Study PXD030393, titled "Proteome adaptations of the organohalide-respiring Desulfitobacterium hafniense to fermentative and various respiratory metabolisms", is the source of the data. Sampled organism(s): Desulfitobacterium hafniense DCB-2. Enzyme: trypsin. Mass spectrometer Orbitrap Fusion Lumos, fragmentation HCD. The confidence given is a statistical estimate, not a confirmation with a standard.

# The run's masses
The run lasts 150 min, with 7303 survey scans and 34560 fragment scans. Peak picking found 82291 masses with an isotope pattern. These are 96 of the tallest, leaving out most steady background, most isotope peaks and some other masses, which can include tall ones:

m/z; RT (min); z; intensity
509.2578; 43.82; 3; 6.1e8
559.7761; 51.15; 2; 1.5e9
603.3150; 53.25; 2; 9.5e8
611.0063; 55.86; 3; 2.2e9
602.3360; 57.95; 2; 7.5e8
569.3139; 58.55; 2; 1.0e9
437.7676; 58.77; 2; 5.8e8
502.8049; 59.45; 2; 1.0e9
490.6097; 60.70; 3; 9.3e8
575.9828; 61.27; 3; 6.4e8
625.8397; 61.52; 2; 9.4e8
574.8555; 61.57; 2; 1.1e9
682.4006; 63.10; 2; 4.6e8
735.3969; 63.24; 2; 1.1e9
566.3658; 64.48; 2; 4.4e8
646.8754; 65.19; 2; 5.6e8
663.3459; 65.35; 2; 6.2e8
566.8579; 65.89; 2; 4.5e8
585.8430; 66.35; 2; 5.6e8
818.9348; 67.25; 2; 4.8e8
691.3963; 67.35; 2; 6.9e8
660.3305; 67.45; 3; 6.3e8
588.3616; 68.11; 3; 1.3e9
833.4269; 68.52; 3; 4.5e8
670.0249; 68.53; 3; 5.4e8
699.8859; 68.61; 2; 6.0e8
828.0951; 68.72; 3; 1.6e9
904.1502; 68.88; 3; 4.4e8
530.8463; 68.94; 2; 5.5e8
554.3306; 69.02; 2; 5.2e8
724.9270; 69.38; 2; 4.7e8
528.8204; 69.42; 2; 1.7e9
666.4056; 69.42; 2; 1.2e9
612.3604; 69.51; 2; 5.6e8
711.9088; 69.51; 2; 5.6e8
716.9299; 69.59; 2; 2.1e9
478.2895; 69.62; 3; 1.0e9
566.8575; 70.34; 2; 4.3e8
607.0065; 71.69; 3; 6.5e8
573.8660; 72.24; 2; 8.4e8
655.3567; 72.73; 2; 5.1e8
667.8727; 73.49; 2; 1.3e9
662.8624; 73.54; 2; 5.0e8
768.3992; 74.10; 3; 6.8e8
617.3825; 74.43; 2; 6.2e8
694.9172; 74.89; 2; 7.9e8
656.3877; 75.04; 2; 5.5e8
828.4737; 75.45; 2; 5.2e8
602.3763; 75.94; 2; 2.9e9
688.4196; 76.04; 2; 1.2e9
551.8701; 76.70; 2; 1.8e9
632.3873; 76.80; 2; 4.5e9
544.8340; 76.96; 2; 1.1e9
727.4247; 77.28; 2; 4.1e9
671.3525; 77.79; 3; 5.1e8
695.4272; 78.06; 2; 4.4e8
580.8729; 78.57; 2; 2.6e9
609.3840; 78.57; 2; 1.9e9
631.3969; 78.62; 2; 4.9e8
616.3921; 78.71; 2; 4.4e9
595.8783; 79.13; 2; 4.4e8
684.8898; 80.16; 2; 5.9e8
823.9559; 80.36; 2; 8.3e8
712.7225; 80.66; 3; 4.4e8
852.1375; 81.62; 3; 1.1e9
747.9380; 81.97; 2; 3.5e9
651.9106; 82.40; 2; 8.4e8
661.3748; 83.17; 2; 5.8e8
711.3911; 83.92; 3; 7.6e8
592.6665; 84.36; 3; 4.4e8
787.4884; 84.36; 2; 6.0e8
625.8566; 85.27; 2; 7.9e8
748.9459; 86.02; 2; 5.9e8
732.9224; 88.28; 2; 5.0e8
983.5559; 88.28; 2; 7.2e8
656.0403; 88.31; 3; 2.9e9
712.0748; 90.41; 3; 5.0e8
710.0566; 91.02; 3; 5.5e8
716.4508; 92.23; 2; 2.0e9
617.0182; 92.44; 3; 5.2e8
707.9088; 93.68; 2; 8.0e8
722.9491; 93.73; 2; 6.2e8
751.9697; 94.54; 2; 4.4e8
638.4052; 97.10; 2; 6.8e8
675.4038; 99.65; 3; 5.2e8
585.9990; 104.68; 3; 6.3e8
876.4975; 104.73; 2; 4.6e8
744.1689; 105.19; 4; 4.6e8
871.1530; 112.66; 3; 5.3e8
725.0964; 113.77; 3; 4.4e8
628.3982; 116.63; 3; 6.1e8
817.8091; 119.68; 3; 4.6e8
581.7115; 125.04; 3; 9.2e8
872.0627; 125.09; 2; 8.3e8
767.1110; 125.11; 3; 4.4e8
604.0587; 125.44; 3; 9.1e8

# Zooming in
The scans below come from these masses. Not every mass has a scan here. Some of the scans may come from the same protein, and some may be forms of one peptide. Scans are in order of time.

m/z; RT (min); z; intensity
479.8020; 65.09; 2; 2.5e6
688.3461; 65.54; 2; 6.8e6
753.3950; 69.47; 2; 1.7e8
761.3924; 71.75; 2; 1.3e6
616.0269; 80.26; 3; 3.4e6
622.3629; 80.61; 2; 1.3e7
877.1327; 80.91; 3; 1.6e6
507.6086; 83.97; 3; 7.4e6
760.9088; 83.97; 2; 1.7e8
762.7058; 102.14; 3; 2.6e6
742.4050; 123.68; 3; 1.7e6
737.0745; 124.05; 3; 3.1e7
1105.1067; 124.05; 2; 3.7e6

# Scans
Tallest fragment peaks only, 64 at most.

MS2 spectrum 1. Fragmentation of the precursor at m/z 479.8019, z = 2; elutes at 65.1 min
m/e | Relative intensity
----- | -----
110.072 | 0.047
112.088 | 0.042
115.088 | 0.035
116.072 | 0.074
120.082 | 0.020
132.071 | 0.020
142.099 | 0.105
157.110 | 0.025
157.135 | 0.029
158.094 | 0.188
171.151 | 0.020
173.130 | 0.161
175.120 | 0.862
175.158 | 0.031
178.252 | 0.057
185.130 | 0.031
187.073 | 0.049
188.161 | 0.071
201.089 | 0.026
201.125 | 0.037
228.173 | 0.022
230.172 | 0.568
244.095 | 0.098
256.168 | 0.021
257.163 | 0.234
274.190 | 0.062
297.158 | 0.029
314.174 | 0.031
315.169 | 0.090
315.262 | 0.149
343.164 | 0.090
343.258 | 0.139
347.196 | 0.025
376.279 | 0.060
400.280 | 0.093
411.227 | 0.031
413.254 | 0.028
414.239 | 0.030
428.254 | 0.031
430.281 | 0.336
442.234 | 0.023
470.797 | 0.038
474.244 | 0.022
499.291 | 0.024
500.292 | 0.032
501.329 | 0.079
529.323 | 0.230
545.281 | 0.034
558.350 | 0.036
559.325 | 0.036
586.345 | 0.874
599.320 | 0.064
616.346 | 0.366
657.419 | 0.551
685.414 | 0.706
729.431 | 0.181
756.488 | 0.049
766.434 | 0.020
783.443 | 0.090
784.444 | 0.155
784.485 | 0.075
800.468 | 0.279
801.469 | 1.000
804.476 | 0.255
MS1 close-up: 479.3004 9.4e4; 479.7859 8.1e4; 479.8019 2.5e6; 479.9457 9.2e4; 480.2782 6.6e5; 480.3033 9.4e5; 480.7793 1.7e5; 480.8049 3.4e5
Fragment annotation: 175.120 y1, 274.190 y2, 430.281 y4, 559.325 y5, 616.346 y6, 343.258 b1, 400.280 b2, 529.323 b3, 586.345 b4, 685.414 b5, 784.485 b6, 157.110 y1-18, 158.094 y1-17, 257.163 y2-17, 413.254 y4-17, 599.320 y6-17, 315.262 a1, 501.329 a3, 558.350 a4, 657.419 a5, 756.488 a6, 470.797 precursor-18^2, 187.073 internal GE, 244.095 internal GEG, 256.168 internal GVV, 343.164 internal GEGV, 112.088 R-17 immonium, 230.172 tag ion
Putative peptide: (+229.16)-IGEGVVR (prob. 0.99)

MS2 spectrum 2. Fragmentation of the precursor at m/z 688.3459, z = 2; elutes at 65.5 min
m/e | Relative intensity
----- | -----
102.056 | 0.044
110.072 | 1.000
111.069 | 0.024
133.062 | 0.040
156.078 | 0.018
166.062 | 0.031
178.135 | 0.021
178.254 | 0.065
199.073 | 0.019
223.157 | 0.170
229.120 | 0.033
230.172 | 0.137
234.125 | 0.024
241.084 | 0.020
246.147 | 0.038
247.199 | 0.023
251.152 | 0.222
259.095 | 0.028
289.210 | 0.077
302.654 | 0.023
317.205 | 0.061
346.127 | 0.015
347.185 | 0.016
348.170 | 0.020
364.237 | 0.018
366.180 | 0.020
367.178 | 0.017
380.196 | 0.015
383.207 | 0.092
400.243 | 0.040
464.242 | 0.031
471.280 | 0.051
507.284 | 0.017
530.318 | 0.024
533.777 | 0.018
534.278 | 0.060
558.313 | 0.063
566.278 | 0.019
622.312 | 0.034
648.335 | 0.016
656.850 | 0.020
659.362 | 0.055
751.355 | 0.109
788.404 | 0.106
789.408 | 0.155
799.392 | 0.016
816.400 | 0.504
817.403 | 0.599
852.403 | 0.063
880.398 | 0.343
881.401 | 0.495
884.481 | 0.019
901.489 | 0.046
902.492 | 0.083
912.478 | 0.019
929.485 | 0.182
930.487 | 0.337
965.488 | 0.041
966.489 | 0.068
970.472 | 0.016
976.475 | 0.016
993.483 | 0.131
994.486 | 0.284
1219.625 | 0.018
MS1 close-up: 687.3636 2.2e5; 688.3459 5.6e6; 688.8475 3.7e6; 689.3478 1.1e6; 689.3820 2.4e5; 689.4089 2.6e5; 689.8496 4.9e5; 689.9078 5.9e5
Fragment annotation: 133.062 y1, 246.147 y2, 383.207 y3, 317.205 b1, 464.242 b2, 622.312 b4, 751.355 b5, 880.398 b6, 993.483 b7, 229.120 y2-17, 366.180 y3-17, 400.243 b2-64, 471.280 b3-64, 558.313 b4-64, 816.400 b6-64, 929.485 b7-64, 289.210 a1, 507.284 a3, 852.403 a6, 965.488 a7, 346.127 internal SEE, 364.237 internal IHL, 380.196 internal EIH, 102.056 E immonium, 110.072 H immonium, 230.172 tag ion
Putative peptide: (+229.16)-SM(+15.99)ASEEIHLN (prob. 0.99)

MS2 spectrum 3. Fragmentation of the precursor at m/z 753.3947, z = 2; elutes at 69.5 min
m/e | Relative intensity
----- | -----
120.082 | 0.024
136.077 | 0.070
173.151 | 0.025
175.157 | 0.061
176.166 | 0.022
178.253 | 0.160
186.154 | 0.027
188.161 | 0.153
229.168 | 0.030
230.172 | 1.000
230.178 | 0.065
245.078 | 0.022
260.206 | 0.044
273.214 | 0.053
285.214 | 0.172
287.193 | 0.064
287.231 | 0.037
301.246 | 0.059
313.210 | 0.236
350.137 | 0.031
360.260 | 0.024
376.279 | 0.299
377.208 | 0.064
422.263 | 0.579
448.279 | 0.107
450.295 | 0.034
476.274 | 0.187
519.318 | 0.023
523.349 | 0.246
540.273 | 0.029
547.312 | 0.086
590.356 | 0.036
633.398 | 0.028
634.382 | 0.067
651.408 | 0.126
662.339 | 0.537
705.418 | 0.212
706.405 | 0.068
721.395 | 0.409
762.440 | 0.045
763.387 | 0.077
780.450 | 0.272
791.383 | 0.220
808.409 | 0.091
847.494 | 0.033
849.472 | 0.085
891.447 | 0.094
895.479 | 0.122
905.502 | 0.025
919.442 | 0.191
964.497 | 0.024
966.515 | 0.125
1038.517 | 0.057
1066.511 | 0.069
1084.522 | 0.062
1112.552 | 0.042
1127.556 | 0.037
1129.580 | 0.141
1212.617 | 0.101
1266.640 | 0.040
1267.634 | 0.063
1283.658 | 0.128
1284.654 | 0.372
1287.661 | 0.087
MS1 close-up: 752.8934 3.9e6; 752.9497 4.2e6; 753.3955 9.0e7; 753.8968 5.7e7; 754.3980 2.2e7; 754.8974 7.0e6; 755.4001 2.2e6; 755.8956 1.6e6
Fragment annotation: 376.279 y1, 523.349 y2, 651.408 y3, 780.450 y4, 895.479 y5, 966.515 y6, 1129.580 y7, 377.208 b1, 540.273 b2, 633.398 y3-18, 634.382 y3-17, 762.440 y4-18, 1112.552 y7-17, 476.274 b2-64, 547.312 b3-64, 662.339 b4-64, 791.383 b5-64, 919.442 b6-64, 1066.511 b7-64, 721.395 precursor-64^2, 350.137 internal YAD, 120.082 F immonium, 136.077 Y immonium, 230.172 tag ion
Putative peptide: (+229.16)-M(+15.99)YADEQFK(+229.16) (prob. 0.99)

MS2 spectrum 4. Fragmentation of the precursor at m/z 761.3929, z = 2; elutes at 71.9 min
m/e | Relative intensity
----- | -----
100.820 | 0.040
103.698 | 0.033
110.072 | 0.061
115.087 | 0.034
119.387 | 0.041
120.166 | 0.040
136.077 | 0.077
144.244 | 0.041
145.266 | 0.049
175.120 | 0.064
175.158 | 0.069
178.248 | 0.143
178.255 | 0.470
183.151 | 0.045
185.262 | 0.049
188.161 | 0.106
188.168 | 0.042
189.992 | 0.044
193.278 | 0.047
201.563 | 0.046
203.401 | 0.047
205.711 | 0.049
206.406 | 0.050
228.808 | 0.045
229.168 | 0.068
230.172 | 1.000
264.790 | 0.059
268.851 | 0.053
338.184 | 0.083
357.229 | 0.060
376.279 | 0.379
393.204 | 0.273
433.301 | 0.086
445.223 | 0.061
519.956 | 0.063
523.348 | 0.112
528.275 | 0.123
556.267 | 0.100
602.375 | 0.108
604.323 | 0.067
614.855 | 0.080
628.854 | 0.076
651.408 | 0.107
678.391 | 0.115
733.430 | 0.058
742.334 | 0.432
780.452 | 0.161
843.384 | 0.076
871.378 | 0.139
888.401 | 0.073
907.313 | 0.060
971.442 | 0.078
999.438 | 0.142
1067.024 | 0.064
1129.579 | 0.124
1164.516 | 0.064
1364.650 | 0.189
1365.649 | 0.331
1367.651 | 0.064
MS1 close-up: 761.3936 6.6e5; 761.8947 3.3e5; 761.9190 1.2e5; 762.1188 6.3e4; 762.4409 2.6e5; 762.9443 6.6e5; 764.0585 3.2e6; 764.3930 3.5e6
Relative to scan 3, the neutral mass is about 16.00 Da heavier. Shared peaks include scan 3's y1, y2, y3, y4 and y7. Shifted by that mass: scan 3's b1 to 393.204, b2 to 556.267.
Fragment annotation: 376.279 y1, 523.348 y2, 651.408 y3, 780.452 y4, 1129.579 y7, 393.204 b1, 556.267 b2, 742.334 b4, 871.378 b5, 999.438 b6, 528.275 a2, 843.384 a5, 971.442 a6, 136.077 Y immonium, 230.172 tag ion
Putative peptide: (+229.16)-M(+31.99)YADEQFK(+229.16) (prob. 0.90)

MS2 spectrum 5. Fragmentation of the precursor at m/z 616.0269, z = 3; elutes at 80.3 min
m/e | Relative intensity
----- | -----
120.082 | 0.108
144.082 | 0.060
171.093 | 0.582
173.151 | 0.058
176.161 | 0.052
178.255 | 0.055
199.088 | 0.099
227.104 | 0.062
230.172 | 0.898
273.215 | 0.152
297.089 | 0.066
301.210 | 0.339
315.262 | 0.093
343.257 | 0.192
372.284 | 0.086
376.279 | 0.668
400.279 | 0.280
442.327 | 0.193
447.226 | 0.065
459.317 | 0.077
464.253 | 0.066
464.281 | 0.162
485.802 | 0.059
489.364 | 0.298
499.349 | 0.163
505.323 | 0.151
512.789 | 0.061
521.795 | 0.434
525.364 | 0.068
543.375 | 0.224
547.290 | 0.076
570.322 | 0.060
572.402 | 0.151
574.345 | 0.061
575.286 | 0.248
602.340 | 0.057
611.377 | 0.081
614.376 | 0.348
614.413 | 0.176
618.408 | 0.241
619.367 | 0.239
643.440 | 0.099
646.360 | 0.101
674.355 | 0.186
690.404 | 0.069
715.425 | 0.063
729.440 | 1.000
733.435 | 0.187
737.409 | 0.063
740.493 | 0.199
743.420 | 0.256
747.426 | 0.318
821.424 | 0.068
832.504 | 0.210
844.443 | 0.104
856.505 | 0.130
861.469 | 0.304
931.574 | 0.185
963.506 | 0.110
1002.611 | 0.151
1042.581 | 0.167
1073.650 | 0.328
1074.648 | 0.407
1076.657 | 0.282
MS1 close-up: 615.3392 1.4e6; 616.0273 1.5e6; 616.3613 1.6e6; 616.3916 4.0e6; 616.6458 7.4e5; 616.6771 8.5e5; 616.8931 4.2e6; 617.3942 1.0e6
Fragment annotation: 376.279 y1, 489.364 y2, 464.281 b6^2, 1042.581 b7, 521.795 b7^2, 570.322 b8^2, 572.402 y3-64, 643.440 y4-64, 740.493 y5-64, 611.377 b3-17, 512.789 b7-18^2, 230.172 tag ion
Putative peptide: (+229.16)-RELLADDPAM(+15.99)LK(+229.16) (prob. 0.70)

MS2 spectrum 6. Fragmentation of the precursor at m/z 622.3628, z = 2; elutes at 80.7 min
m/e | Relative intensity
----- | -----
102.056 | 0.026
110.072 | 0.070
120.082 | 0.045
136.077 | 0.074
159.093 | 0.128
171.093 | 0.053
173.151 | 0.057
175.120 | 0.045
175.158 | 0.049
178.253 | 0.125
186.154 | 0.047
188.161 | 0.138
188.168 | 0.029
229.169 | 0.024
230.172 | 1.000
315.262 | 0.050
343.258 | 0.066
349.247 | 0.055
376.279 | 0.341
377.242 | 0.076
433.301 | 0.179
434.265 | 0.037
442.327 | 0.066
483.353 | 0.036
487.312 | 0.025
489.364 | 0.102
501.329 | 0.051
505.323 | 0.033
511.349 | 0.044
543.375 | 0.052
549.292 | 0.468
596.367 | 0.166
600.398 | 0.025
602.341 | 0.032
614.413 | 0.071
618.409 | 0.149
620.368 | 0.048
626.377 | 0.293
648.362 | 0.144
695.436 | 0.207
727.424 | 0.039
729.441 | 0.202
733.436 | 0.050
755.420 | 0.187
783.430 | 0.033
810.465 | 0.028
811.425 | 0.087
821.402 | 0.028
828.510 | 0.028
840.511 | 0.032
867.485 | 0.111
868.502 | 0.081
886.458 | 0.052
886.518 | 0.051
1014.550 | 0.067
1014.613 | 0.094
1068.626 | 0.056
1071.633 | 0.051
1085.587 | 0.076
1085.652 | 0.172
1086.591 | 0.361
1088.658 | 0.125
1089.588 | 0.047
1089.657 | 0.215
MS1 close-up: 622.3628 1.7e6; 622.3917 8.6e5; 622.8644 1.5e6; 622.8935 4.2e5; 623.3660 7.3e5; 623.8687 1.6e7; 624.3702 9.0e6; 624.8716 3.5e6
Fragment annotation: 376.279 y1, 433.301 y2, 596.367 y3, 695.436 y4, 810.465 y5, 867.485 y6, 377.242 b1, 434.265 b2, 549.292 b3, 648.362 b4, 811.425 b5, 349.247 a1, 620.368 a4, 783.430 a5, 120.082 F immonium, 136.077 Y immonium, 230.172 tag ion
Putative peptide: (+229.16)-FGDVYGK(+229.16) (prob. 0.99)
Looks chimeric with: (+229.16)-GLTIVDSEC(+57.02)ASGTAVR (3+), giving 175.120 y1, 501.329 b3, 614.413 b4, 821.402 y8, 828.510 b6

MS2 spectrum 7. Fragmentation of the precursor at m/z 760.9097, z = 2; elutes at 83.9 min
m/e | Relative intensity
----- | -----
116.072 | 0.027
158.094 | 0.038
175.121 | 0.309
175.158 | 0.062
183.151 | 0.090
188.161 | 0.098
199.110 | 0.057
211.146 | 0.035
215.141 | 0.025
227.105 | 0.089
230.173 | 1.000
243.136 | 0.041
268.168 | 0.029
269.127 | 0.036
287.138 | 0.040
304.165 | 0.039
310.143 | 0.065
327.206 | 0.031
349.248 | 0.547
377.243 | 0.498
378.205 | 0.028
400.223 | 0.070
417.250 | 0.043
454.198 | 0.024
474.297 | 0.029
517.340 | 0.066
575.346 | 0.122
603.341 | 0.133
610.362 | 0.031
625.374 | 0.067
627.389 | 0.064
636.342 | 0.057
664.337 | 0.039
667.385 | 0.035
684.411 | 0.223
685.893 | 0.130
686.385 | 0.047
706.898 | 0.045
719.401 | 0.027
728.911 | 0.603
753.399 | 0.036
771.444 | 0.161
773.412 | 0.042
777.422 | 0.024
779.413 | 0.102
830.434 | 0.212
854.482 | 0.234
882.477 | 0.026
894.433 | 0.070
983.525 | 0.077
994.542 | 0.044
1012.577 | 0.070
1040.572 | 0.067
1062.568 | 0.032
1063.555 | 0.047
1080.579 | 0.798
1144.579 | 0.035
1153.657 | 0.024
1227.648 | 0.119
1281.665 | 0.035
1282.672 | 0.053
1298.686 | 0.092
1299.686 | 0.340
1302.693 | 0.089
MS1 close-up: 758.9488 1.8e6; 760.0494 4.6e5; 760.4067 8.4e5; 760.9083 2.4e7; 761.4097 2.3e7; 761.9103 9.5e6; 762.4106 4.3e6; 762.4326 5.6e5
Fragment annotation: 175.121 y1, 304.165 y2, 417.250 y3, 627.389 y5, 684.411 y6, 771.444 y7, 1144.579 y10, 377.243 b1, 474.297 b2, 603.341 b3, 894.433 b6, 158.094 y1-17, 287.138 y2-17, 400.223 y3-17, 610.362 y5-17, 667.385 y6-17, 854.482 y8-64, 983.525 y9-64, 1080.579 y10-64, 773.412 b5-64, 830.434 b6-64, 1040.572 b8-64, 1153.657 b9-64, 349.248 a1, 575.346 a3, 728.911 precursor-64^2, 268.168 internal GPI, 230.173 tag ion
Putative peptide: (+229.16)-FPEM(+15.99)SGPILER (prob. 0.99)

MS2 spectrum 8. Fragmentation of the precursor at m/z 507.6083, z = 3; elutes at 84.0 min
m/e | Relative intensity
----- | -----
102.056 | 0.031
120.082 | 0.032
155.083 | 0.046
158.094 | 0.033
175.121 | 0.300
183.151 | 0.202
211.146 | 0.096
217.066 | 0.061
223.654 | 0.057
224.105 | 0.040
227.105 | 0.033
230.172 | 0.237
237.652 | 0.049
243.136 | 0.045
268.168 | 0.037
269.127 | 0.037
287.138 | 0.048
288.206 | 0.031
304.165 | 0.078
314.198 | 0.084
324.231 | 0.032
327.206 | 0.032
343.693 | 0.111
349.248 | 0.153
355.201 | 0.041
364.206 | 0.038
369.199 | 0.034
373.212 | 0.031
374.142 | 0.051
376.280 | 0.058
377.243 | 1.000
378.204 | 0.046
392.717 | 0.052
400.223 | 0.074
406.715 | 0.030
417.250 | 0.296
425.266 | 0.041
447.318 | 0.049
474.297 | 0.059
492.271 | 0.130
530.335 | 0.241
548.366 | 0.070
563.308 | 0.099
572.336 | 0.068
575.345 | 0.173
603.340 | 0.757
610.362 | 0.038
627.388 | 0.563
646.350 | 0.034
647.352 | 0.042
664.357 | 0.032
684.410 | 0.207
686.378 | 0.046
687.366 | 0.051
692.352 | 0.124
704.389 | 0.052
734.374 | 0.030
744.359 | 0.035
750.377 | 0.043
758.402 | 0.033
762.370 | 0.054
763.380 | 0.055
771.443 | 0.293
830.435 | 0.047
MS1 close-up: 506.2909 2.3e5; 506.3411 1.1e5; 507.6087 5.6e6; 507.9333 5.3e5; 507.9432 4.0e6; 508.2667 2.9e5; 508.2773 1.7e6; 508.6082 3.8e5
Same neutral mass as scan 7, in a different charge state and at about the same time. Shared peaks include scan 7's b2, b3, y1, y2, y3, y5, y6 and y7.
Fragment annotation: 175.121 y1, 304.165 y2, 417.250 y3, 530.335 y4, 627.388 y5, 314.198 y5^2, 684.410 y6, 771.443 y7, 377.243 b1, 474.297 b2, 603.340 b3, 750.377 b4, 158.094 y1-17, 287.138 y2-17, 400.223 y3-17, 610.362 y5-17, 686.378 b4-64, 830.435 b6-64, 349.248 a1, 575.345 a3, 155.083 internal GP, 183.151 internal PI-28, 211.146 internal PI, 227.105 internal PE, 243.136 internal LE, 268.168 internal GPI, 324.231 internal PIL, 355.201 internal SGPI, 374.142 internal PEM(+15.99), 102.056 E immonium, 120.082 F immonium, 230.172 tag ion
Putative peptide: (+229.16)-FPEM(+15.99)SGPILER (prob. 0.99)
Looks chimeric with: (+229.16)-FDAEAADFHIR (3+), giving 288.206 y2, 425.266 y3, 492.271 b2, 563.308 b3, 572.336 y4, 687.366 y5, 692.352 b4, 758.402 y6

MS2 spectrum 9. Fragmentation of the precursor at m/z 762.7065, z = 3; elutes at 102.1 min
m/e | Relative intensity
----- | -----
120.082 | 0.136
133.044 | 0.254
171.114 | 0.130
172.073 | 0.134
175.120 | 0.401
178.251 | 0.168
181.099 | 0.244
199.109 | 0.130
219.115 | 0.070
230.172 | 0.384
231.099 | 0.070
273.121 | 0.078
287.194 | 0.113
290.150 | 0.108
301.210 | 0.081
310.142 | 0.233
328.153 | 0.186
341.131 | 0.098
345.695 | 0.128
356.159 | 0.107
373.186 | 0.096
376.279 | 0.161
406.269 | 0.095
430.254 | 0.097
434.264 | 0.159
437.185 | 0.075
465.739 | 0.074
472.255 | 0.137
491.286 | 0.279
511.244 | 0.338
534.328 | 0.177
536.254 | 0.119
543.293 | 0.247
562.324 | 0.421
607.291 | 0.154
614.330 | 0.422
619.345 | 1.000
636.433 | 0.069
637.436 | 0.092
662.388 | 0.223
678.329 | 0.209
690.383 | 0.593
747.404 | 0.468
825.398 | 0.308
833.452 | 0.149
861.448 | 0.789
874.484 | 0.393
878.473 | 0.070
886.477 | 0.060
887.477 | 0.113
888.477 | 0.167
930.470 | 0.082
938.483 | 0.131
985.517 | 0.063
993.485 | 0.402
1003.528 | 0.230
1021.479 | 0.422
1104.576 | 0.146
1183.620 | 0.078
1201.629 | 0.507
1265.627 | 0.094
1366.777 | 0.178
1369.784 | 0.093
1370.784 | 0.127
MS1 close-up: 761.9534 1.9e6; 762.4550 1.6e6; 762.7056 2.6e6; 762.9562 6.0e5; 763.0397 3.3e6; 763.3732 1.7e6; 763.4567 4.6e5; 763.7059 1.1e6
Fragment annotation: 175.120 y1, 290.150 y2, 437.185 y3, 536.254 y4, 607.291 y5, 678.329 y6, 825.398 y7, 938.483 y8, 1265.627 y11, 287.194 b1, 434.264 b2, 491.286 b3, 562.324 b4, 619.345 b5, 690.383 b6, 747.404 b7, 861.448 b8, 1021.479 b9, 273.121 y2-17, 373.186 y3-64, 472.255 y4-64, 543.293 y5-64, 614.330 y6-64, 874.484 y8-64, 1003.528 y9-64, 1104.576 y10-64, 1201.629 y11-64, 406.269 a2, 534.328 a4, 662.388 a6, 833.452 a8, 993.485 a9, 171.114 internal AV, 172.073 internal GN, 181.099 internal PT-18, 199.109 internal PT, 219.115 internal FA, 231.099 internal TE, 310.142 internal PTE-18, 328.153 internal PTE, 120.082 F immonium, 133.044 C(cam) immonium, 230.172 tag ion
Putative peptide: (+229.16)-GFGAGAGNC(+57.02)PTEIFAAVM(+15.99)DR (prob. 0.99)

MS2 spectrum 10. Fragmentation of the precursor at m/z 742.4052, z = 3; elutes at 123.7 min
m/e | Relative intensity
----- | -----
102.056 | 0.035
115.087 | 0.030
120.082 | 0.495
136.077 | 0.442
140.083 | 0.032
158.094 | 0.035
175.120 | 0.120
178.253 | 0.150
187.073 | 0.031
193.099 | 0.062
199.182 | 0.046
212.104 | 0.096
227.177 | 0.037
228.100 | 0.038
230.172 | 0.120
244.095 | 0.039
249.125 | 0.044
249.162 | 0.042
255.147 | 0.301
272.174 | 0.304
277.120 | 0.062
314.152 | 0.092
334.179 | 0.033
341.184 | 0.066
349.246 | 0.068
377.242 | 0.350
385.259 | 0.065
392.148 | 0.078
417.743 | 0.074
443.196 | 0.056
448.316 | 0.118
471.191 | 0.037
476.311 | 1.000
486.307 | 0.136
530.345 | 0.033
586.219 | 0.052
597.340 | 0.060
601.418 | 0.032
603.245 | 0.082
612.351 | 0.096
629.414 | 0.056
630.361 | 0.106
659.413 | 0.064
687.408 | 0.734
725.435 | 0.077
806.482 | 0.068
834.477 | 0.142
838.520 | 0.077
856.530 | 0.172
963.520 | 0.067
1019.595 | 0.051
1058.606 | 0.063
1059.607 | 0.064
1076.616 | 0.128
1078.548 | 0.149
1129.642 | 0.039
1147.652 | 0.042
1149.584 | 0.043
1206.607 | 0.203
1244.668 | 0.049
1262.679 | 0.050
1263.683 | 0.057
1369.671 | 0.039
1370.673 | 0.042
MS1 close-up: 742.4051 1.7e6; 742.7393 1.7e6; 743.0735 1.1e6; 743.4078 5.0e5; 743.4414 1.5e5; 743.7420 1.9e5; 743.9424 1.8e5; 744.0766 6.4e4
Fragment annotation: none made
Putative peptide: unassigned

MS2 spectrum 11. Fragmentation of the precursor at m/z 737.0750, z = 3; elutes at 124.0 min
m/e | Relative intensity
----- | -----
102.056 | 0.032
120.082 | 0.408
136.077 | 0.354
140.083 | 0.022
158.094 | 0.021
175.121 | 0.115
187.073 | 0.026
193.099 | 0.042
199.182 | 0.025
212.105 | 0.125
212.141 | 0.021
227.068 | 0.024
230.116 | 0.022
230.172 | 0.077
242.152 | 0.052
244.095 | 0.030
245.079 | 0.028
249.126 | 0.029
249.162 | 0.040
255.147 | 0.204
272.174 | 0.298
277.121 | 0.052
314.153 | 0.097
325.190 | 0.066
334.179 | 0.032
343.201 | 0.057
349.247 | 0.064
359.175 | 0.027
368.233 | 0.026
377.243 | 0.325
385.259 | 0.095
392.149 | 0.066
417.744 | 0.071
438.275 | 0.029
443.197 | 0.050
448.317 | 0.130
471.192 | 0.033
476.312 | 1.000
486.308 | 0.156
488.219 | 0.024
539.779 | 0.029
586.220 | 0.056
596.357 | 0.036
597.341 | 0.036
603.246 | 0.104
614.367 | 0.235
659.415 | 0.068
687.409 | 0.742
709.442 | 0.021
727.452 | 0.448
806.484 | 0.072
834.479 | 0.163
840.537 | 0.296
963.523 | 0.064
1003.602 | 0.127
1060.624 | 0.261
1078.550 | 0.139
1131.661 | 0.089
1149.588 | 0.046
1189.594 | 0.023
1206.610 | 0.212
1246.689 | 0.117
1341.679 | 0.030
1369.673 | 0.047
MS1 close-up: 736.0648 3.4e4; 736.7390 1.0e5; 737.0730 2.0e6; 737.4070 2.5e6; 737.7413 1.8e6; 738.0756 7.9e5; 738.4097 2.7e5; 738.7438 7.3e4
Fragment annotation: 175.121 y1, 272.174 y2, 385.259 y3, 486.308 y4, 614.367 y5, 727.452 y6, 840.537 y7, 1003.602 y8, 1060.624 y9, 1131.661 y10, 1246.689 y11, 377.243 b1, 476.312 b2, 687.409 b4, 834.479 b5, 963.523 b6, 1078.550 b7, 1149.588 b8, 1206.610 b9, 1369.673 b10, 158.094 y1-17, 255.147 y2-17, 368.233 y3-17, 596.357 y5-18, 597.341 y5-17, 709.442 y6-18, 1189.594 b9-17, 349.247 a1, 448.317 a2, 659.415 a4, 806.484 a5, 1341.679 a10, 187.073 internal DA, 212.105 internal PN, 227.068 internal ED-18, 230.116 internal QT, 242.152 internal LQ, 244.095 internal DAG, 245.079 internal ED, 249.126 internal FE-28, 277.121 internal FE, 325.190 internal LQT-18, 334.179 internal GYI, 343.201 internal LQT, 359.175 internal PNF, 392.149 internal FED, 488.219 internal PNFE, 603.246 internal PNFED, 102.056 E immonium, 120.082 F immonium, 136.077 Y immonium, 230.172 tag ion
Putative peptide: (+229.16)-FVPNFEDAGYILQTLPR (prob. 0.99)

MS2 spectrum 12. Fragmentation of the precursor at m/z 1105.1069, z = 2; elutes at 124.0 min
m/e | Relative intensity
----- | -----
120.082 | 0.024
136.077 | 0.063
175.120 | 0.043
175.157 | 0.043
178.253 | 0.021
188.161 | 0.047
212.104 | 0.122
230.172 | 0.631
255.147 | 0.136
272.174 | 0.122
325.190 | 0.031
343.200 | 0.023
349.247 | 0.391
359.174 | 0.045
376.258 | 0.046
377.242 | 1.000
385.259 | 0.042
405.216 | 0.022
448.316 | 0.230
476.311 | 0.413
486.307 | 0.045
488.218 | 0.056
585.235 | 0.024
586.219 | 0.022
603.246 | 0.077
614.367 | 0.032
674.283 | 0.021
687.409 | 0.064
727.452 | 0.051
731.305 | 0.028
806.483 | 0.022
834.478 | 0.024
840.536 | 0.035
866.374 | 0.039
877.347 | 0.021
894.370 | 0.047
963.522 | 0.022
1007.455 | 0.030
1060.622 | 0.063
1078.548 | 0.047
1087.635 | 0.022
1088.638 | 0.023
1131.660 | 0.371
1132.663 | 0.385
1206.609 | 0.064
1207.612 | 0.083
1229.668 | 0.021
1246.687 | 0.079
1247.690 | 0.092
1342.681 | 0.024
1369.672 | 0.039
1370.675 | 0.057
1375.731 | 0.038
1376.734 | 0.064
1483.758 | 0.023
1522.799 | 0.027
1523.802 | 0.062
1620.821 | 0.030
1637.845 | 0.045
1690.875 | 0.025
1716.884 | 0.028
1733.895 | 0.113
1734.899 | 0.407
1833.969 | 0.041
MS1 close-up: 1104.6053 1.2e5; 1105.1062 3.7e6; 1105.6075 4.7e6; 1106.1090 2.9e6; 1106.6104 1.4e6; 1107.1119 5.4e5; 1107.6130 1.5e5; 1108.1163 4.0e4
The same neutral mass as scan 11, at another charge and at about the same time. The peaks in common include scan 11's y3, y4, y5, y6, y7, y9, y10 and y11.
Fragment annotation: 175.120 y1, 272.174 y2, 385.259 y3, 486.307 y4, 614.367 y5, 727.452 y6, 840.536 y7, 1060.622 y9, 1131.660 y10, 1246.687 y11, 1375.731 y12, 1522.799 y13, 1733.895 y15, 377.242 b1, 476.311 b2, 687.409 b4, 834.478 b5, 963.522 b6, 1078.548 b7, 1206.609 b9, 1369.672 b10, 255.147 y2-17, 1229.668 y11-17, 1716.884 y15-17, 349.247 a1, 448.316 a2, 806.483 a5, 212.104 internal PN, 325.190 internal LQT-18, 343.200 internal LQT, 359.174 internal PNF, 405.216 internal AGYI, 488.218 internal PNFE, 603.246 internal PNFED, 674.283 internal PNFEDA, 120.082 F immonium, 136.077 Y immonium, 230.172 tag ion, 1132.663 y10 iso1, 1207.612 b9 iso1, 1247.690 y11 iso1, 1370.675 b10 iso1
Putative peptide: (+229.16)-FVPNFEDAGYILQTLPR (prob. 0.99)

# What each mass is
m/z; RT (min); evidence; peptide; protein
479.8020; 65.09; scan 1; (+229.16)-IGEGVVR; 4Fe-4S ferredoxin-type domain-containing protein (B8G045)
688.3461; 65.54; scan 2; (+229.16)-SM(+15.99)ASEEIHLN; 4Fe-4S ferredoxin-type domain-containing protein (B8G045)
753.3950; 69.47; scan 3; (+229.16)-M(+15.99)YADEQFK(+229.16); 4Fe-4S ferredoxin-type domain-containing protein (B8G045)
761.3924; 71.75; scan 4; (+229.16)-M(+31.99)YADEQFK(+229.16); 4Fe-4S ferredoxin-type domain-containing protein (B8G045)
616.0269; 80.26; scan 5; (+229.16)-RELLADDPAM(+15.99)LK(+229.16) (uncertain); 4Fe-4S ferredoxin-type domain-containing protein (B8G045), if the peptide is right
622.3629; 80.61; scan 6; (+229.16)-FGDVYGK(+229.16); 4Fe-4S ferredoxin-type domain-containing protein (B8G045)
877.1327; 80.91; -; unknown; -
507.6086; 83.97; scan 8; (+229.16)-FPEM(+15.99)SGPILER; 4Fe-4S ferredoxin-type domain-containing protein (B8G045)
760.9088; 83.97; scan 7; (+229.16)-FPEM(+15.99)SGPILER; 4Fe-4S ferredoxin-type domain-containing protein (B8G045)
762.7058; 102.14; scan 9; (+229.16)-GFGAGAGNC(+57.02)PTEIFAAVM(+15.99)DR; Dhaf_1245
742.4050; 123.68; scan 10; unknown; -
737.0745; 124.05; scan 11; (+229.16)-FVPNFEDAGYILQTLPR; 4Fe-4S ferredoxin-type domain-containing protein (B8G045)
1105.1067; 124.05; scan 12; (+229.16)-FVPNFEDAGYILQTLPR; 4Fe-4S ferredoxin-type domain-containing protein (B8G045)

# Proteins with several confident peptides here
- Scans 1, 2, 3, 4, 6, 7, 8, 11 and 12: 6 peptides of 4Fe-4S ferredoxin-type domain-containing protein (Dhaf_3083, B8G045). These scans cover residues 26-32, 109-118, 239-255, 299-306, 489-495 and 655-665 of its 717 residues. Scan 5 may belong here too.